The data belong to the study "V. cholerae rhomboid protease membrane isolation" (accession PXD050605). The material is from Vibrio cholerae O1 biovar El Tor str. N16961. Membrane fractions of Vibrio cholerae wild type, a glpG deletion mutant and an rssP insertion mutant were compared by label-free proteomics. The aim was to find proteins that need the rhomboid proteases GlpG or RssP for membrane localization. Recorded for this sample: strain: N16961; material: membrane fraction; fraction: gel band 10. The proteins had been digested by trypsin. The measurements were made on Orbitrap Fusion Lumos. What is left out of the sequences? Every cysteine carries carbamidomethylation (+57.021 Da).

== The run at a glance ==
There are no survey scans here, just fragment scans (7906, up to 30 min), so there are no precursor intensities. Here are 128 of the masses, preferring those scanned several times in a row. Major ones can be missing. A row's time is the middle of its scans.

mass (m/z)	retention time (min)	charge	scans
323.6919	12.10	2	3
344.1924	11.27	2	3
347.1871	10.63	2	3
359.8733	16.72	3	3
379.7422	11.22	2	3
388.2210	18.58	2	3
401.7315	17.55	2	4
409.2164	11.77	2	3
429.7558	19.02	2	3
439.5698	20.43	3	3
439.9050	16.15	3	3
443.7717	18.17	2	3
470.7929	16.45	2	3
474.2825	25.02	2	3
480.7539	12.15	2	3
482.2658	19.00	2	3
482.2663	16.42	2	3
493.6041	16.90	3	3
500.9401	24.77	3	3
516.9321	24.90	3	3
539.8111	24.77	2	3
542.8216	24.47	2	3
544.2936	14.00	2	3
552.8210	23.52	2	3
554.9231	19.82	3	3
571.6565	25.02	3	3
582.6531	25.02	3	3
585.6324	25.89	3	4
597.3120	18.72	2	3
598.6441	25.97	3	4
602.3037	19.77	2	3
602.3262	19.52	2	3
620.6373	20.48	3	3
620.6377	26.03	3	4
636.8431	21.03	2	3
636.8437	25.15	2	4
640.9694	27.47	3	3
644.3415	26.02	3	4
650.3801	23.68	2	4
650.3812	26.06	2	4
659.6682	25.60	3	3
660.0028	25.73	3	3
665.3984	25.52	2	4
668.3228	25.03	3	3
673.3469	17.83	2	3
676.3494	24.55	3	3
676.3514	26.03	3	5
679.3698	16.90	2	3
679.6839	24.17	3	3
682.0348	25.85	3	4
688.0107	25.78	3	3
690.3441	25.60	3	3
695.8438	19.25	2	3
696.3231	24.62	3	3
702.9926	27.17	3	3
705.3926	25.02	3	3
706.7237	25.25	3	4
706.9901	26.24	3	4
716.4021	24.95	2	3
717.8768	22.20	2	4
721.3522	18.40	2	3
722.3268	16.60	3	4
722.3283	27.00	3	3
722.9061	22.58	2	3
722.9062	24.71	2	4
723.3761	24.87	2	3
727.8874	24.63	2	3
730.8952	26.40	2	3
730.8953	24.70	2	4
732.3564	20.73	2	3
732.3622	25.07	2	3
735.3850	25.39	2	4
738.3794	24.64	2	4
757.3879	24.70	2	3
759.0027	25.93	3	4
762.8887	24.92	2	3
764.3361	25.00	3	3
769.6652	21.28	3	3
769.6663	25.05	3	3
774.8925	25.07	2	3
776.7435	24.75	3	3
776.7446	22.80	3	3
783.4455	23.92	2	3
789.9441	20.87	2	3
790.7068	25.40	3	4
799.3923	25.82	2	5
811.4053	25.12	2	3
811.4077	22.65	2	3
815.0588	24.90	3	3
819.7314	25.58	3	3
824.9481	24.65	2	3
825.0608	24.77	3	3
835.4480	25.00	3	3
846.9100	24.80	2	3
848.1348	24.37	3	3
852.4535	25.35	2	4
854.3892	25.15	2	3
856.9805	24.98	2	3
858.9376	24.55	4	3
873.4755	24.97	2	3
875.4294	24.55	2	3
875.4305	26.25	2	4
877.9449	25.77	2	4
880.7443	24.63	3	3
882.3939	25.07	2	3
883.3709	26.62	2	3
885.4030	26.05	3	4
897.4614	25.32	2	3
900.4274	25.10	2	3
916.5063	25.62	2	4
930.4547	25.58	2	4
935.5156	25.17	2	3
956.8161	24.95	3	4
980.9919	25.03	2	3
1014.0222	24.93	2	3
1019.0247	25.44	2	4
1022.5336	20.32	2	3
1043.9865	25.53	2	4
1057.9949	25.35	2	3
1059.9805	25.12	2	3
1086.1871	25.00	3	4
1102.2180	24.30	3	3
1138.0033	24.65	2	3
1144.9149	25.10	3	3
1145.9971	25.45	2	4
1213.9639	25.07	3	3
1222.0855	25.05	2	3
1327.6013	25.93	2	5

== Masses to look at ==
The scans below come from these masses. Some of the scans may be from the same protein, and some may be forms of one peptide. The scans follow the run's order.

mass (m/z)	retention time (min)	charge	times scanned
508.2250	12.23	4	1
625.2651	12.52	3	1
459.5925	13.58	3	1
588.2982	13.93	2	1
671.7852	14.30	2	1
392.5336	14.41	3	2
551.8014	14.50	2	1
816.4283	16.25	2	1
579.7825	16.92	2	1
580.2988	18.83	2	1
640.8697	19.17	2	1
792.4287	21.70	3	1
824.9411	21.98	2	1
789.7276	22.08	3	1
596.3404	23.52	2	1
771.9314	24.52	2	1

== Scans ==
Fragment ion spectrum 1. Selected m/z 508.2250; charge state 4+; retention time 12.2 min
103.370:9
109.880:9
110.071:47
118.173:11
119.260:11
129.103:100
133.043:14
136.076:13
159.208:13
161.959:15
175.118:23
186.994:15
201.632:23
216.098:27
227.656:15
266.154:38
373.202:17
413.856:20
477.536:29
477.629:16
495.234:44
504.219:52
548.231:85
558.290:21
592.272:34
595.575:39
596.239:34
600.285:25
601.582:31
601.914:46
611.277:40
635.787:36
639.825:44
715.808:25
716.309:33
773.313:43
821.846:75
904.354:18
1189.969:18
Proposed peptides:
1) KVCPDCSGHDEVDEARR - 0.99
Protein: MSHA biogenesis protein MshE (VC_0405, Q9KUV7)
Peak annotations:
imm(H): 110.071
imm(C(cam)): 133.043
y1: 175.118
y3^2: 201.632
y4^2: 266.154
y6^2: 373.202
y12^3: 477.536
y8^2: 495.234
y14^3: 548.231
y10^2: 592.272
b5: 600.285
y15^3: 601.582
y15^3 iso1: 601.914
y11^2: 635.787
y12^2: 715.808
y12^2 iso1: 716.309
y13^2: 773.313
y14^2: 821.846
b8: 904.354

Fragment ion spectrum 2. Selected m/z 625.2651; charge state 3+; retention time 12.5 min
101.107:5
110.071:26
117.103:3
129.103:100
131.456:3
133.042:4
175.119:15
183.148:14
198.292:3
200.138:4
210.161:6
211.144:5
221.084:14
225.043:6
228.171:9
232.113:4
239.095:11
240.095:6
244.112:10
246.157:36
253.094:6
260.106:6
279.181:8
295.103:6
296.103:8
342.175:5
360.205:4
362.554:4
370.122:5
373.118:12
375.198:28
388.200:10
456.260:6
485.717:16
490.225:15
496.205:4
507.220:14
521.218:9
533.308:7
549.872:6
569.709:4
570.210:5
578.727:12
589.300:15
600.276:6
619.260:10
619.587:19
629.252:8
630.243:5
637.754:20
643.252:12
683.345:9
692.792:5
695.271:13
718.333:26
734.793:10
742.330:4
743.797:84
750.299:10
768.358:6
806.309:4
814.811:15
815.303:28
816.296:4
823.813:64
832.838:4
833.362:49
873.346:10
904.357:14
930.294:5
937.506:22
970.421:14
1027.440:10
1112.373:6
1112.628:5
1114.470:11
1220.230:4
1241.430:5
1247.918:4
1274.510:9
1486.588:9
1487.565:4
Relative to scan 1, this peptide measures about 156.10 Da lighter. Shared peaks include that scan's b5, b8 and y1. Shifted by that mass, divided by the ion's charge: scan 1's y12^2 to 637.754 (y11^2 here), y13^2 to 695.271 (y12^2 here), y14^2 to 743.797 (y13^2 here).
Proposed peptides:
1) KVCPDCSGHDEVDEAR - 0.99
Protein: MSHA biogenesis protein MshE (VC_0405, Q9KUV7)
Peak annotations:
a1: 101.107
imm(H): 110.071
imm(C(cam)): 133.042
y1: 175.119
b2-H2O: 210.161
b2-NH3: 211.144
b2: 228.171
internal-VC-CO: 232.113
y2: 246.157
internal-HD: 253.094
internal-VC: 260.106
a3: 360.205
internal-CPD: 373.118
y3: 375.198
b3: 388.200
y8^2: 485.717
y4: 490.225
b9^2: 521.218
b10-NH3^2: 570.210
b10^2: 578.727
y5: 589.300
b5: 600.276
precursor-H2O^3: 619.260
precursor-NH3^3: 619.587
y11-NH3^2: 629.252
y11^2: 637.754
b11^2: 643.252
b12^2: 692.792
y12^2: 695.271
y6: 718.333
y13-H2O^2: 734.793
y13^2: 743.797
b13^2: 750.299
b14-NH3^2: 806.309
b14^2: 814.811
y14-NH3^2: 815.303
y14^2: 823.813
y7: 833.362
y15^2: 873.346
b8: 904.357
y8: 970.421
y9: 1027.440
y10: 1114.470
y11: 1274.510
y13: 1486.588

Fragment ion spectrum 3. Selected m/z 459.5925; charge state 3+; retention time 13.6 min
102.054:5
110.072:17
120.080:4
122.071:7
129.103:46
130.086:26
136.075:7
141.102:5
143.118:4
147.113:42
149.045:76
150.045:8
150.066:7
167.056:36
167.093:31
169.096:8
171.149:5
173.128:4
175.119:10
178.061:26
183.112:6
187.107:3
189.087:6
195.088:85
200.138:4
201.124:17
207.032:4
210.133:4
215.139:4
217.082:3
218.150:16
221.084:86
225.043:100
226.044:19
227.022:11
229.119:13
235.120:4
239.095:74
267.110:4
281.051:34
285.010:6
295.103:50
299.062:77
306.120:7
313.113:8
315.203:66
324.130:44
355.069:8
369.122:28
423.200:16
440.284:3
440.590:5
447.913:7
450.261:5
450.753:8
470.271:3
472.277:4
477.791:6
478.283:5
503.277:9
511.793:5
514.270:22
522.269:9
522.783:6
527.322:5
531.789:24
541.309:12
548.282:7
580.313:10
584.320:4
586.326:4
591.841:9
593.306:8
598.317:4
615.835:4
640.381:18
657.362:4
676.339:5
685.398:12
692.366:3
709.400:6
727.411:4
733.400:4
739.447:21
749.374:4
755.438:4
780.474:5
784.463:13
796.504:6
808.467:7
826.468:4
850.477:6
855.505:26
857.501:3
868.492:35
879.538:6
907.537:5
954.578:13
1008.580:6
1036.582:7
Proposed peptides:
1) GHEVVAVVRDPAK - 0.99
Protein: NAD(P)-binding domain-containing protein (VC_A1054, Q9KKP8)
Peak annotations:
imm(E): 102.054
imm(H): 110.072
y1-H2O: 129.103
y1-NH3: 130.086
y1: 147.113
a2: 167.093
b2: 195.088
y2-H2O: 200.138
y2-NH3: 201.124
y2: 218.150
b3-H2O: 306.120
y3: 315.203
b3: 324.130
b4: 423.200
y12^3: 440.590
internal-VVRD: 470.271
y9^2: 477.791
b5: 522.269
b10-H2O^2: 522.783
y10^2: 527.322
b10^2: 531.789
b11^2: 580.313
y5: 586.326
y11^2: 591.841
b6: 593.306
b12^2: 615.835
y6: 685.398
b7: 692.366
y7: 784.463
y8: 855.505
y9: 954.578

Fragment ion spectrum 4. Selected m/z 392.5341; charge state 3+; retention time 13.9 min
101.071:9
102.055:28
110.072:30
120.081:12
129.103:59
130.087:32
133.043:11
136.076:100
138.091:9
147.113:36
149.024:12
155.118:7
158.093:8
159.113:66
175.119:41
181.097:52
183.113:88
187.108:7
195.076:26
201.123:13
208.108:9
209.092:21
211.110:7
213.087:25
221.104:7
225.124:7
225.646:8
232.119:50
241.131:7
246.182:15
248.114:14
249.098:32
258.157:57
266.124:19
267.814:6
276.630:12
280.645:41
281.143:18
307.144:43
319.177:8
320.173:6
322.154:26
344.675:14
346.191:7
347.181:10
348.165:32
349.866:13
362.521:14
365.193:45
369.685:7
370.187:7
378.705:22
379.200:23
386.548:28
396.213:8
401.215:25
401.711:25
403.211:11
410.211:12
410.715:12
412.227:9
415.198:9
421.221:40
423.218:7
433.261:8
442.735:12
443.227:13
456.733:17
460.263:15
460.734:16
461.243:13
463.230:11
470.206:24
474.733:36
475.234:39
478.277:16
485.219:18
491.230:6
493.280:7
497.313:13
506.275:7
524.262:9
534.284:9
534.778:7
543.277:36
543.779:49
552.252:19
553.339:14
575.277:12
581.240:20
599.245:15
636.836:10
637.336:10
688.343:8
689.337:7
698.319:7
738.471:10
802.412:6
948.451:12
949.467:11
Proposed peptides:
1) QHVIVEYCK - 0.99
Protein: Regulator of sigma D (VC_0330, Q9KV28)
Peak annotations:
a1: 101.071
imm(E): 102.055
imm(H): 110.072
y1-H2O: 129.103
y1-NH3: 130.087
imm(C(cam)): 133.043
imm(Y): 136.076
y1: 147.113
b2-H2O: 248.114
b2-NH3: 249.098
b2: 266.124
y2: 307.144
b3-H2O: 347.181
b3-NH3: 348.165
b3: 365.193
b4-H2O: 460.263
y3: 470.206
b4: 478.277
y8^2: 524.262
y4-H2O: 581.240
y4: 599.245
y5: 698.319

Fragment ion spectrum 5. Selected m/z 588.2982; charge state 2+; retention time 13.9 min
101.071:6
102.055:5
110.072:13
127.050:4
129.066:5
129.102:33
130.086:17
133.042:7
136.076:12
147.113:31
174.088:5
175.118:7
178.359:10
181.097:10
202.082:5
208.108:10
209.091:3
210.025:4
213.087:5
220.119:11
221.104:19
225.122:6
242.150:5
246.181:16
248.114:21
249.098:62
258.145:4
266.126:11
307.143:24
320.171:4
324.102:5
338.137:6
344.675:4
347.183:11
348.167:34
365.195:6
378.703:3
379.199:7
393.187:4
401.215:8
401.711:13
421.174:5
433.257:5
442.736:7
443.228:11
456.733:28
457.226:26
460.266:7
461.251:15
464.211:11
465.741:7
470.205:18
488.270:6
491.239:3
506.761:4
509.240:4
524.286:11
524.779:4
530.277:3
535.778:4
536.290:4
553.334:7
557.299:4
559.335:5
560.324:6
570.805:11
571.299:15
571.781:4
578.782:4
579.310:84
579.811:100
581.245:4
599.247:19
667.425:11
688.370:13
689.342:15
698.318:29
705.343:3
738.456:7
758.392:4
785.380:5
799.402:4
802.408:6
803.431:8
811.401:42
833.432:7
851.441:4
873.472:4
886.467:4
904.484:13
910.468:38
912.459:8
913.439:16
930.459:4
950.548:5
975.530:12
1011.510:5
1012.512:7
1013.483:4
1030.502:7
The same neutral mass as scan 4, in a different charge state and at about the same time. Recurring here: scan 4's b2, b3, y1, y2, y3, y4 and y5.
Proposed peptides:
1) QHVIVEYCK - 0.99
Protein: Regulator of sigma D (VC_0330, Q9KV28)
Peak annotations:
a1: 101.071
imm(E): 102.055
imm(H): 110.072
y1-H2O: 129.102
y1-NH3: 130.086
imm(C(cam)): 133.042
imm(Y): 136.076
y1: 147.113
b2-H2O: 248.114
b2-NH3: 249.098
b2: 266.126
y2: 307.143
b3-H2O: 347.183
b3-NH3: 348.167
b3: 365.195
b4-H2O: 460.266
b4-NH3: 461.251
y3: 470.205
b5-H2O: 559.335
b5-NH3: 560.324
y4-H2O: 581.245
y4: 599.247
b6-H2O: 688.370
y5: 698.318
y6: 811.401
b7-H2O: 851.441
y7: 910.468
y8-NH3: 1030.502

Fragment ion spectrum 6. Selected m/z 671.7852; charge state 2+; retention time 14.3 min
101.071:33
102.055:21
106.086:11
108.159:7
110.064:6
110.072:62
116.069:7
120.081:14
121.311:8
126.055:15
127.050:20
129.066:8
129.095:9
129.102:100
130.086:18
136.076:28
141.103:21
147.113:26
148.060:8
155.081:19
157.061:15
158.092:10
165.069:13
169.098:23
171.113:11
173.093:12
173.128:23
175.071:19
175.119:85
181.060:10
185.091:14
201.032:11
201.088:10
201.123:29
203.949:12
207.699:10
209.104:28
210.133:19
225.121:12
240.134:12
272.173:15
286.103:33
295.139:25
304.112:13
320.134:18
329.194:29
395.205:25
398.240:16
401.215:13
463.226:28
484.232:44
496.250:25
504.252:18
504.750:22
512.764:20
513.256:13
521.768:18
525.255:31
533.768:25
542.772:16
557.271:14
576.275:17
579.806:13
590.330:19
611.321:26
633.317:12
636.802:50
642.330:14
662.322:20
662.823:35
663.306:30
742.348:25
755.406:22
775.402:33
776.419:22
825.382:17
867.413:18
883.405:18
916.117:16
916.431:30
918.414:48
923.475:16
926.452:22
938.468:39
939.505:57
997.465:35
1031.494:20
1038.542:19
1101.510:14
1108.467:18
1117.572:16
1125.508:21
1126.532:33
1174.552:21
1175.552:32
Proposed peptides:
1) GCQNCNLTGYR - 0.90
Protein: MSHA biogenesis protein MshE (VC_0405, Q9KUV7)
Peak annotations:
imm(Q): 101.071
imm(Y): 136.076
y1-NH3: 158.092
y1: 175.119
y3: 395.205
y4: 496.250
y7: 883.405
y8: 997.465
y9-NH3: 1108.467
y9: 1125.508

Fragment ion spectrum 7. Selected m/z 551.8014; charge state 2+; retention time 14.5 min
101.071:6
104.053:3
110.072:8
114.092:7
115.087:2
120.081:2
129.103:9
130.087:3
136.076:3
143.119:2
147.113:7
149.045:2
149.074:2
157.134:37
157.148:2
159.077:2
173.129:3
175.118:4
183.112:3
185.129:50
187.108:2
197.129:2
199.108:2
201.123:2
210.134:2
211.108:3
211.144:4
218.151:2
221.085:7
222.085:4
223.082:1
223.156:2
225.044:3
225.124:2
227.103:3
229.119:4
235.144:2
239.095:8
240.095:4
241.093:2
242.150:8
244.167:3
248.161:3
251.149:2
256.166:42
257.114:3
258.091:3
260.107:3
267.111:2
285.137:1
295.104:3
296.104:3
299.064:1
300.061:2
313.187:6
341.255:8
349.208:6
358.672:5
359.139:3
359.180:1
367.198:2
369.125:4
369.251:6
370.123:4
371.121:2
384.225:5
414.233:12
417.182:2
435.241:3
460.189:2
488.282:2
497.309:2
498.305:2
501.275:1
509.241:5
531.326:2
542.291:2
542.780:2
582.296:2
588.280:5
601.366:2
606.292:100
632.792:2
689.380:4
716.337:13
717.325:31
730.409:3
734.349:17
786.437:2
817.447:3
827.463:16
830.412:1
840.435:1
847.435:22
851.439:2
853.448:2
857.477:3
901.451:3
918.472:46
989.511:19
Proposed peptides:
1) LAALQPCTTK - 0.99
Protein: Regulator of sigma D (VC_0330, Q9KV28)
Peak annotations:
imm(Q): 101.071
y1-H2O: 129.103
y1-NH3: 130.087
y1: 147.113
a2: 157.134
b2: 185.129
internal-LQ: 242.150
y2: 248.161
b3: 256.166
internal-PC: 258.091
internal-ALQ: 313.187
a4: 341.255
y3: 349.208
y6-H2O^2: 358.672
internal-PCT: 359.139
b4: 369.251
internal-AALQ: 384.225
internal-PCTT: 460.189
b5: 497.309
y4: 509.241
y5-H2O: 588.280
y5: 606.292
y6-H2O: 716.337
y6-NH3: 717.325
y6: 734.349
y7-NH3: 830.412
y7: 847.435
y8-NH3: 901.451
y8: 918.472
y9: 989.511

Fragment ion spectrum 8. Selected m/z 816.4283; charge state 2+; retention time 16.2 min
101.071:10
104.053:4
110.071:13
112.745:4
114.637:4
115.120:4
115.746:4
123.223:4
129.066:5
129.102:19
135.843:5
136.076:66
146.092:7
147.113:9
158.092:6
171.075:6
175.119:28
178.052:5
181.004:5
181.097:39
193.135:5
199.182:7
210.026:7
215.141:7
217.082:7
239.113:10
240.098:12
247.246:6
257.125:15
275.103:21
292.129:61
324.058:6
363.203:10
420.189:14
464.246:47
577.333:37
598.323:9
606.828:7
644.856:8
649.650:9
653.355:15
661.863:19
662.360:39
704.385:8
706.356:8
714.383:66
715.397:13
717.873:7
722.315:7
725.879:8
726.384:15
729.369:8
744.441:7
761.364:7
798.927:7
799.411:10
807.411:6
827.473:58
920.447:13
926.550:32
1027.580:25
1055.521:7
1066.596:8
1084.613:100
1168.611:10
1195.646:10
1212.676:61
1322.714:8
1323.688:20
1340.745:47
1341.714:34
Proposed peptides:
1) YQQQGTVLHITSTR - 0.99
Protein: N-acetyltransferase domain-containing protein (VC_A0043, Q9KNC2)
Peak annotations:
imm(Q): 101.071
imm(H): 110.071
imm(Y): 136.076
y1-NH3: 158.092
y1: 175.119
internal-IT: 215.141
internal-QQ: 257.125
b2-NH3: 275.103
b2: 292.129
y3: 363.203
b3: 420.189
y4: 464.246
y5: 577.333
y11-NH3^2: 598.323
y11^2: 606.828
y12-H2O^2: 661.863
y12-NH3^2: 662.360
y6: 714.383
y13-H2O^2: 725.879
y13-NH3^2: 726.384
b13^2: 729.369
precursor-H2O^2: 807.411
y7: 827.473
y8: 926.550
y9: 1027.580
b9: 1055.521
y10-H2O: 1066.596
y10: 1084.613
b10: 1168.611
y11-NH3: 1195.646
y11: 1212.676
y12-H2O: 1322.714
y12-NH3: 1323.688
y12: 1340.745

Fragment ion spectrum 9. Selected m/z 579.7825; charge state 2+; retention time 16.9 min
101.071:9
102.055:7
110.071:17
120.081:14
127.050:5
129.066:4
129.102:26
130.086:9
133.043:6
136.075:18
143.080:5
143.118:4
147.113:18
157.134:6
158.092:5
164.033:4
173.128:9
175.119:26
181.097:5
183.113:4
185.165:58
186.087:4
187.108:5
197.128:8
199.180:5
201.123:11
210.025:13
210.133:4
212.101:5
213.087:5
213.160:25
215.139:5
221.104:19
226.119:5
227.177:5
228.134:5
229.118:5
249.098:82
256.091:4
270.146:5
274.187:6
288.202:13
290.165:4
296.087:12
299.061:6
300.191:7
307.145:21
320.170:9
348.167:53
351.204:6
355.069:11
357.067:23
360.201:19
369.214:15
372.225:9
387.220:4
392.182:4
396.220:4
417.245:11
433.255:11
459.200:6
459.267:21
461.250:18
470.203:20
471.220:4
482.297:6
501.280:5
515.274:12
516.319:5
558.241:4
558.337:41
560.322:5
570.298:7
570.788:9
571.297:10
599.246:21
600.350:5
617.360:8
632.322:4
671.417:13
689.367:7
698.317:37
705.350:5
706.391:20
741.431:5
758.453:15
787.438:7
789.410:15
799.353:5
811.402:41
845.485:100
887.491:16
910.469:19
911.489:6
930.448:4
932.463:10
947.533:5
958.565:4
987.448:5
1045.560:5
Relative to scan 4, this peptide measures about 17.03 Da lighter. Shared peaks include scan 4's y1, y2, y3, y4 and y5. Shifted by that mass: scan 4's b2 to 249.098, b3 to 348.167, b4 to 461.250.
Proposed peptides:
1) (pyro)-QHVIVEYCK - 0.99
Protein: Regulator of sigma D (VC_0330, Q9KV28)
Peak annotations:
imm(Q): 101.071
imm(E): 102.055
imm(H): 110.071
y1-H2O: 129.102
y1-NH3: 130.086
imm(C(cam)): 133.043
imm(Y): 136.075
y1: 147.113
a2: 221.104
b2: 249.098
y2: 307.145
a3: 320.170
b3: 348.167
internal-VEY: 392.182
a4: 433.255
b4: 461.250
y3: 470.203
b5: 560.322
y4: 599.246
b6: 689.367
y5: 698.317
y6: 811.402
y7: 910.469

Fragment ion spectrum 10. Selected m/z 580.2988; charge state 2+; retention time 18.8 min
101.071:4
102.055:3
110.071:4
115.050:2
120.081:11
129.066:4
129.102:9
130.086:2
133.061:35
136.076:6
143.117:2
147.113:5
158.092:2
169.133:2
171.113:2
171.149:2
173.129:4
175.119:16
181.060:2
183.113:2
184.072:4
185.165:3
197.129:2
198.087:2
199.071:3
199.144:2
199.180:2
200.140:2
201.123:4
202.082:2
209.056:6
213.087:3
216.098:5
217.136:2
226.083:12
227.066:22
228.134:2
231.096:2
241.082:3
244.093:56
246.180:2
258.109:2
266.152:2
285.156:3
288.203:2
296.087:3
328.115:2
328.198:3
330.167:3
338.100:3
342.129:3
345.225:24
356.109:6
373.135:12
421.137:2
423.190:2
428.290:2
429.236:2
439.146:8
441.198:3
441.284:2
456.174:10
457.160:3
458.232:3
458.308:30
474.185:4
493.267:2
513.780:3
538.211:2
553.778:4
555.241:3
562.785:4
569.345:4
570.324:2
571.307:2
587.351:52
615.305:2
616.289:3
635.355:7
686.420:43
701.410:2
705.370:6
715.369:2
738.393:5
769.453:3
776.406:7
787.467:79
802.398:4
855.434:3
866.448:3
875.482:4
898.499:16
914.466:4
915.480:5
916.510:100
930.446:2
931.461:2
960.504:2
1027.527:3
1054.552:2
Proposed peptides:
1) DQETVEIGLR - 0.99
Protein: MSHA biogenesis protein MshE (VC_0405, Q9KUV7)
Peak annotations:
imm(Q): 101.071
imm(E): 102.055
internal-IG-CO: 143.117
y1-NH3: 158.092
internal-IG: 171.113
internal-TV-CO: 173.129
y1: 175.119
internal-TV-H2O: 183.113
internal-TV: 201.123
internal-ET-H2O: 213.087
a2: 216.098
b2-H2O: 226.083
b2-NH3: 227.066
internal-ET: 231.096
b2: 244.093
internal-QE: 258.109
y2: 288.203
y3-NH3: 328.198
internal-ETV: 330.167
y3: 345.225
b3-NH3: 356.109
b3: 373.135
y4-NH3: 441.284
b4-H2O: 456.174
b4-NH3: 457.160
y4: 458.308
b4: 474.185
y9-H2O^2: 513.780
b5-H2O: 555.241
y5-H2O: 569.345
y5-NH3: 570.324
y5: 587.351
y6: 686.420
y7-H2O: 769.453
y7: 787.467
y8-H2O: 898.499
y8: 916.510
Looks chimeric with: GVQVAAMTNLR/2 at m/z 580.32, with b3 285.156, y6 705.370, y7 776.406, y8 875.482

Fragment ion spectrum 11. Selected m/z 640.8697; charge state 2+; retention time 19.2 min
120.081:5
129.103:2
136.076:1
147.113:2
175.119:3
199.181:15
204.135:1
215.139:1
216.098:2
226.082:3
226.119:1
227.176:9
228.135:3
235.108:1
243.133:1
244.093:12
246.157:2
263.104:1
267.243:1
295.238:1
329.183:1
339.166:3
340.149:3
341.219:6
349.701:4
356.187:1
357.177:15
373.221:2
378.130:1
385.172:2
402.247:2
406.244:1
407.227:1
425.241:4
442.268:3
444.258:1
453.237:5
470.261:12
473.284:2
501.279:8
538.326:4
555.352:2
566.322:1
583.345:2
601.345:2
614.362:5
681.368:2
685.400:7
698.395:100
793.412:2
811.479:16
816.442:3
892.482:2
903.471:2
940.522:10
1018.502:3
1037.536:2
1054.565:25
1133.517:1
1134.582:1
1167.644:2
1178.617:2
Proposed peptides:
1) LLNELPQAGVAR - 0.99
Protein: NAD(P)-binding domain-containing protein (VC_A1054, Q9KKP8)
Peak annotations:
y1: 175.119
a2: 199.181
internal-EL-CO: 215.139
internal-NE-CO: 216.098
internal-NE-H2O: 226.082
internal-PQ: 226.119
b2: 227.176
internal-LN: 228.135
internal-EL: 243.133
internal-NE: 244.093
y2: 246.157
internal-LNE-H2O: 339.166
b3: 341.219
y7^2: 349.701
internal-LNE: 357.177
y4: 402.247
y8^2: 406.244
a4: 442.268
b4-NH3: 453.237
b4: 470.261
y5: 473.284
a5: 555.352
b5-NH3: 566.322
b5: 583.345
y6: 601.345
y7-NH3: 681.368
y7: 698.395
y8: 811.479
y9: 940.522
y10-NH3: 1037.536
y10: 1054.565
y11: 1167.644
Looks chimeric with: FDDSMALGAPTR/2 at m/z 640.80, with b2 263.104, y3 373.221, b3 378.130, y4 444.258, y5 501.279, y6 614.362, y7 685.400, y8 816.442, y9 903.471, y10 1018.502

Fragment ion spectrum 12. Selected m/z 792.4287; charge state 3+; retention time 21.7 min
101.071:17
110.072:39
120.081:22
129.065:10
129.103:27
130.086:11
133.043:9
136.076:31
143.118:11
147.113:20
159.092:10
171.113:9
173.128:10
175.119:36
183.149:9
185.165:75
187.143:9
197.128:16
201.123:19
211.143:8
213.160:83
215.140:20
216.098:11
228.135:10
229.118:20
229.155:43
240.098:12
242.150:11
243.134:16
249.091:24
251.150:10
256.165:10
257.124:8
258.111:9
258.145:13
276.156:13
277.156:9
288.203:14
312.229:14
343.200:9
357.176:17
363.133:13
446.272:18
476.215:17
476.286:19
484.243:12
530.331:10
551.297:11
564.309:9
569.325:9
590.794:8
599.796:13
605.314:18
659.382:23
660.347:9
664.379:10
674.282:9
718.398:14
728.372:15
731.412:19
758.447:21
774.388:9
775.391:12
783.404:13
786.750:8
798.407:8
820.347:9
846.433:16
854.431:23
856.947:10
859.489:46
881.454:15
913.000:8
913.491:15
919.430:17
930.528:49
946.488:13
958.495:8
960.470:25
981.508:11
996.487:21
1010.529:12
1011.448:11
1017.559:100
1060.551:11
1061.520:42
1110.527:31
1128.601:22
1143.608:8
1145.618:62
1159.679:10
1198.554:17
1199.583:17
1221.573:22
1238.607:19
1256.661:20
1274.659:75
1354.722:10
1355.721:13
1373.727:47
Proposed peptides:
1) AALTGHLVLSTLHTNDAVDSALR - 0.99
Protein: MSHA biogenesis protein MshE (VC_0405, Q9KUV7)
Peak annotations:
imm(H): 110.072
y1: 175.119
b3: 256.165
y2: 288.203
y4: 446.272
b6: 551.297
y11-H2O^2: 590.794
y11^2: 599.796
b7: 664.379
y7: 731.412
precursor-NH3^3: 786.750
y15-NH3^2: 798.407
y8: 846.433
y17^2: 913.000
y9: 960.470
y18^2: 981.508
y20^2: 1060.551
y10: 1061.520
y22-H2O^2: 1143.608
b12-H2O: 1159.679

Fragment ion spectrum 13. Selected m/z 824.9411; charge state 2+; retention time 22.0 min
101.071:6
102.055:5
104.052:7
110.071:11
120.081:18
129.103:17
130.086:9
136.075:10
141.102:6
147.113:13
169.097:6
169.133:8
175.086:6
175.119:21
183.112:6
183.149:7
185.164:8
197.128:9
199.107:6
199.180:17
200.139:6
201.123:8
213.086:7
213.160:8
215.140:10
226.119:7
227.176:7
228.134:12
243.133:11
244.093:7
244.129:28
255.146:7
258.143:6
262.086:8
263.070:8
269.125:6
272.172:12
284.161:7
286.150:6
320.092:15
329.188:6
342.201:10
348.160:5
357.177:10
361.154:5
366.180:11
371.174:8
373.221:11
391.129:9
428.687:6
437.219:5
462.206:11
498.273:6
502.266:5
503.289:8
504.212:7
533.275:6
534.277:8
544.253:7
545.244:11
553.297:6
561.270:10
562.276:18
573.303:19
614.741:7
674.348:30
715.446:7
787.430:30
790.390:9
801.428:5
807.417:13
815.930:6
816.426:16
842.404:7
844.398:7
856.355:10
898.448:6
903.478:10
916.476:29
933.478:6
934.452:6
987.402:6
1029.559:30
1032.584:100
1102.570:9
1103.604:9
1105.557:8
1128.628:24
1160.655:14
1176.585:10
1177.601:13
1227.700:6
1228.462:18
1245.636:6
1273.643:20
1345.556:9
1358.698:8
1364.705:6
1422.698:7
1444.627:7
Proposed peptides:
1) LIDM(ox)GAPGYLVASAVR - 0.99
Protein: MSHA biogenesis protein MshE (VC_0405, Q9KUV7)
Peak annotations:
imm(M): 104.052
imm(Y): 136.075
y1: 175.119
a2: 199.180
internal-GAP: 226.119
b2: 227.176
internal-VAS: 258.143
internal-DM(ox)G: 320.092
b3: 342.201
internal-DM(ox)GA: 391.129
y5: 503.289
b6-CH4SO: 553.297
y7: 715.446
precursor-H2O^2: 815.930
precursor-NH3^2: 816.426
b9: 934.452
y10: 1032.584
y11: 1103.604
y12: 1160.655
y14-CH4SO: 1358.698
y14: 1422.698
Looks chimeric with: HSIM(ox)ENQMDGSVVLEITAETPR/3 at m/z 825.06, with y2 272.172, y3 373.221, y5 573.303, y6 674.348, y7 787.430, y8 916.476, b8 987.402, y9 1029.559, y10 1128.628, y11 1227.700, b12 1345.556, b13 1444.627

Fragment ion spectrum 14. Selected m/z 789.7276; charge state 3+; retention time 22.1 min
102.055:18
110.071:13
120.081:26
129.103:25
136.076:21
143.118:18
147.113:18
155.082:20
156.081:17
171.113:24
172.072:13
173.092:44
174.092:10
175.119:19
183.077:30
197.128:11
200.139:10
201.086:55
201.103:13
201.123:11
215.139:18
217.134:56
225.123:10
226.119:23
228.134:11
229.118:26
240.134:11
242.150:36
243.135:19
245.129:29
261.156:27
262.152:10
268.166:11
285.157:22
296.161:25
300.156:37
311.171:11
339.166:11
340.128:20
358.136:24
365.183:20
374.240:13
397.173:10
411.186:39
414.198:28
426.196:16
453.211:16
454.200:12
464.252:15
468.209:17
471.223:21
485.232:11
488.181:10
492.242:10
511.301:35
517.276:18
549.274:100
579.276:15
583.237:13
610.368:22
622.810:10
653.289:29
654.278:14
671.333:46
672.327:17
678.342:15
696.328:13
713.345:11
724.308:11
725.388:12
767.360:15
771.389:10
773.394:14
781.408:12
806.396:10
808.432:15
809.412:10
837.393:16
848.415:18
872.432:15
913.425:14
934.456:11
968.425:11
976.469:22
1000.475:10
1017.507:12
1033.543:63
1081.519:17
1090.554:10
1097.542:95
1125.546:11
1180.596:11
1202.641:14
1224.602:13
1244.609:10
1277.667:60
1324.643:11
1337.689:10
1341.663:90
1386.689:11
Proposed peptides:
1) EALDANGIEIPFPQM(ox)DVHLNK - 0.99
Protein: Small-conductance mechanosensitive channel (VC_0480, Q9KUN5)
Peak annotations:
a1: 102.055
imm(H): 110.071
imm(F): 120.081
y1-H2O: 129.103
internal-GI-CO: 143.118
y1: 147.113
internal-GI: 171.113
internal-NG: 172.072
a2: 173.092
b2-H2O: 183.077
internal-LN-CO: 200.139
b2: 201.086
internal-LD-CO: 201.123
internal-IE-CO: 215.139
internal-PF-CO: 217.134
internal-IE-H2O: 225.123
internal-PQ: 226.119
internal-LN: 228.134
internal-LD: 229.118
internal-IE: 243.135
internal-PF: 245.129
y2: 261.156
internal-NGI: 285.157
b3-H2O: 296.161
internal-ALD: 300.156
internal-DANG: 358.136
y3: 374.240
b4-H2O: 411.186
internal-LDAN: 414.198
internal-PQM(ox)D: 488.181
y8-NH3^2: 492.242
y4: 511.301
y9-CH4SO^2: 517.276
y9^2: 549.274
y5: 610.368
y10^2: 622.810
b7-H2O: 653.289
b7-NH3: 654.278
y11^2: 671.333
internal-PQM(ox)DVH: 724.308
y6: 725.388
b8-NH3: 767.360
y7-CH4SO: 808.432
y7: 872.432
b9: 913.425
y8: 1000.475
y9-CH4SO: 1033.543
y9: 1097.542
y10: 1244.609
y11-CH4SO: 1277.667
y11-NH3: 1324.643
y11: 1341.663

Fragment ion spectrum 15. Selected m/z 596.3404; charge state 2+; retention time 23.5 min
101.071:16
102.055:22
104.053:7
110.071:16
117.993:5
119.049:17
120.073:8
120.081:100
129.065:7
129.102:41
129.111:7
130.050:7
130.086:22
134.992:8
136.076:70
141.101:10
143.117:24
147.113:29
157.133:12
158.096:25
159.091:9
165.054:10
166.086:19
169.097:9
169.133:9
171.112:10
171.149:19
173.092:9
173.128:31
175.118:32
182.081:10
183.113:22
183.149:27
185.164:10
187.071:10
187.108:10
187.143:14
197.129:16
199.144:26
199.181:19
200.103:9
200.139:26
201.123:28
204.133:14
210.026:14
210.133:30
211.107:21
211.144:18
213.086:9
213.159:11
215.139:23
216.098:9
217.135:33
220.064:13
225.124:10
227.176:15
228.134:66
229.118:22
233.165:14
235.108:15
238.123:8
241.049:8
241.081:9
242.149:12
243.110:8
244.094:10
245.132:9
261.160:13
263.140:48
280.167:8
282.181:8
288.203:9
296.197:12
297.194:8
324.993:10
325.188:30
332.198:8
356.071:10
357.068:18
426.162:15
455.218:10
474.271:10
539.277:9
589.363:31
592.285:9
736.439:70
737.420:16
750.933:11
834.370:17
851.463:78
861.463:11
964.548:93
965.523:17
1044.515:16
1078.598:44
Proposed peptides:
1) INLDFSTLLR - 0.99
Protein: MSHA biogenesis protein MshE (VC_0405, Q9KUV7)
Peak annotations:
imm(F): 120.081
y1: 175.118
a2: 200.139
b2-NH3: 211.107
b2: 228.134
y2: 288.203
y8-NH3^2: 474.271
y5: 589.363
y6: 736.439
y7: 851.463
y8: 964.548
y9: 1078.598

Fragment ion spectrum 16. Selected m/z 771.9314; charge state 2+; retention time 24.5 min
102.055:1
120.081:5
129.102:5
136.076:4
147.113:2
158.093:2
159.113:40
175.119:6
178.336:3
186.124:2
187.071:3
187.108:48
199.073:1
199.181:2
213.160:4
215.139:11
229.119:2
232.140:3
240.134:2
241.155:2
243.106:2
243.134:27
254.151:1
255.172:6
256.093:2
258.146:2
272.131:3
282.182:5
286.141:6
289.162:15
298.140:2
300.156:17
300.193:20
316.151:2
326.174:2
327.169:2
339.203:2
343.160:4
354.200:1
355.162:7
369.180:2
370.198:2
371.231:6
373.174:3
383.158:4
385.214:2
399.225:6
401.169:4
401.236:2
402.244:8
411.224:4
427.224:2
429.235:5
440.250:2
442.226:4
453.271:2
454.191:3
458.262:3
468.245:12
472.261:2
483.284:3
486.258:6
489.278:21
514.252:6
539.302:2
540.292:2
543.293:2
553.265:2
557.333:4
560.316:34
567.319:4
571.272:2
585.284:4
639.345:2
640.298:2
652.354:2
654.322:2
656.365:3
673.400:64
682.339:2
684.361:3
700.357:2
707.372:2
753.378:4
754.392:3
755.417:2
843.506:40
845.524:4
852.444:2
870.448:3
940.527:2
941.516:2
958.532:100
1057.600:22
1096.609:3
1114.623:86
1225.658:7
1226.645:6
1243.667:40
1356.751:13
Proposed peptides:
1) SVLEGVDAVIASIGGR - 0.99
Protein: NAD(P)-binding domain-containing protein (VC_A1054, Q9KKP8)
Peak annotations:
imm(E): 102.055
y1-NH3: 158.093
a2: 159.113
y1: 175.119
internal-EG: 187.071
b2: 187.108
internal-VL: 213.160
internal-LE-CO: 215.139
y2: 232.140
internal-SIG-H2O: 240.134
internal-LE: 243.134
internal-SIG: 258.146
b3-H2O: 282.182
internal-EGV: 286.141
y3: 289.162
internal-LEG: 300.156
b3: 300.193
internal-GVDA: 343.160
internal-VIAS: 371.231
internal-VLEG: 399.225
internal-EGVD: 401.169
y4: 402.244
b4-H2O: 411.224
b4: 429.235
a5: 458.262
b5-H2O: 468.245
b5: 486.258
y5: 489.278
y6-NH3: 543.293
y6: 560.316
b6-H2O: 567.319
y7: 673.400
b7-H2O: 682.339
b7: 700.357
b8-H2O: 753.378
y9: 843.506
b9-H2O: 852.444
y10-H2O: 940.527
y10: 958.532
y11: 1057.600
y12-H2O: 1096.609
y12: 1114.623
y13-H2O: 1225.658
y13-NH3: 1226.645
y13: 1243.667
y14: 1356.751

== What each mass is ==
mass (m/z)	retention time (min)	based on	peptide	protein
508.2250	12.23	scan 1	KVCPDCSGHDEVDEARR	MSHA biogenesis protein MshE (Q9KUV7)
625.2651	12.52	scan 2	KVCPDCSGHDEVDEAR	MSHA biogenesis protein MshE (Q9KUV7)
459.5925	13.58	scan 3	GHEVVAVVRDPAK	NAD(P)-binding domain-containing protein (Q9KKP8)
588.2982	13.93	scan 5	QHVIVEYCK	Regulator of sigma D (Q9KV28)
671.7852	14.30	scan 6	GCQNCNLTGYR	MSHA biogenesis protein MshE (Q9KUV7)
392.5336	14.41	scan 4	QHVIVEYCK	Regulator of sigma D (Q9KV28)
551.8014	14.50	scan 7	LAALQPCTTK	Regulator of sigma D (Q9KV28)
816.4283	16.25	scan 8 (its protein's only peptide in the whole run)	YQQQGTVLHITSTR	N-acetyltransferase domain-containing protein (Q9KNC2) (rests on one peptide)
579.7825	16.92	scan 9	(pyro)-QHVIVEYCK	Regulator of sigma D (Q9KV28)
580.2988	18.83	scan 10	DQETVEIGLR	MSHA biogenesis protein MshE (Q9KUV7)
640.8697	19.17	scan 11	LLNELPQAGVAR	NAD(P)-binding domain-containing protein (Q9KKP8)
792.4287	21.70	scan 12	AALTGHLVLSTLHTNDAVDSALR	MSHA biogenesis protein MshE (Q9KUV7)
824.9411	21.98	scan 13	LIDM(ox)GAPGYLVASAVR	MSHA biogenesis protein MshE (Q9KUV7)
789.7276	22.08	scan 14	EALDANGIEIPFPQM(ox)DVHLNK	Small-conductance mechanosensitive channel (Q9KUN5)
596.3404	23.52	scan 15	INLDFSTLLR	MSHA biogenesis protein MshE (Q9KUV7)
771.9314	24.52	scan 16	SVLEGVDAVIASIGGR	NAD(P)-binding domain-containing protein (Q9KKP8)

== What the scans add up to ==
- Scans 1, 2, 6, 10, 12, 13 and 15: 7 peptides of MSHA biogenesis protein MshE (VC_0405, Q9KUV7). These scans cover residues 370-379, 396-444, 454-470 and 490-500 of its 575 residues.
- Scans 3, 11 and 16: 3 peptides of NAD(P)-binding domain-containing protein (VC_A1054, Q9KKP8). These scans cover residues 24-36, 58-73 and 88-99 of its 212 residues.
- Scans 4, 5, 7 and 9: 2 peptides of Regulator of sigma D (VC_0330, Q9KV28). These scans cover residues 29-47 of its 164 residues.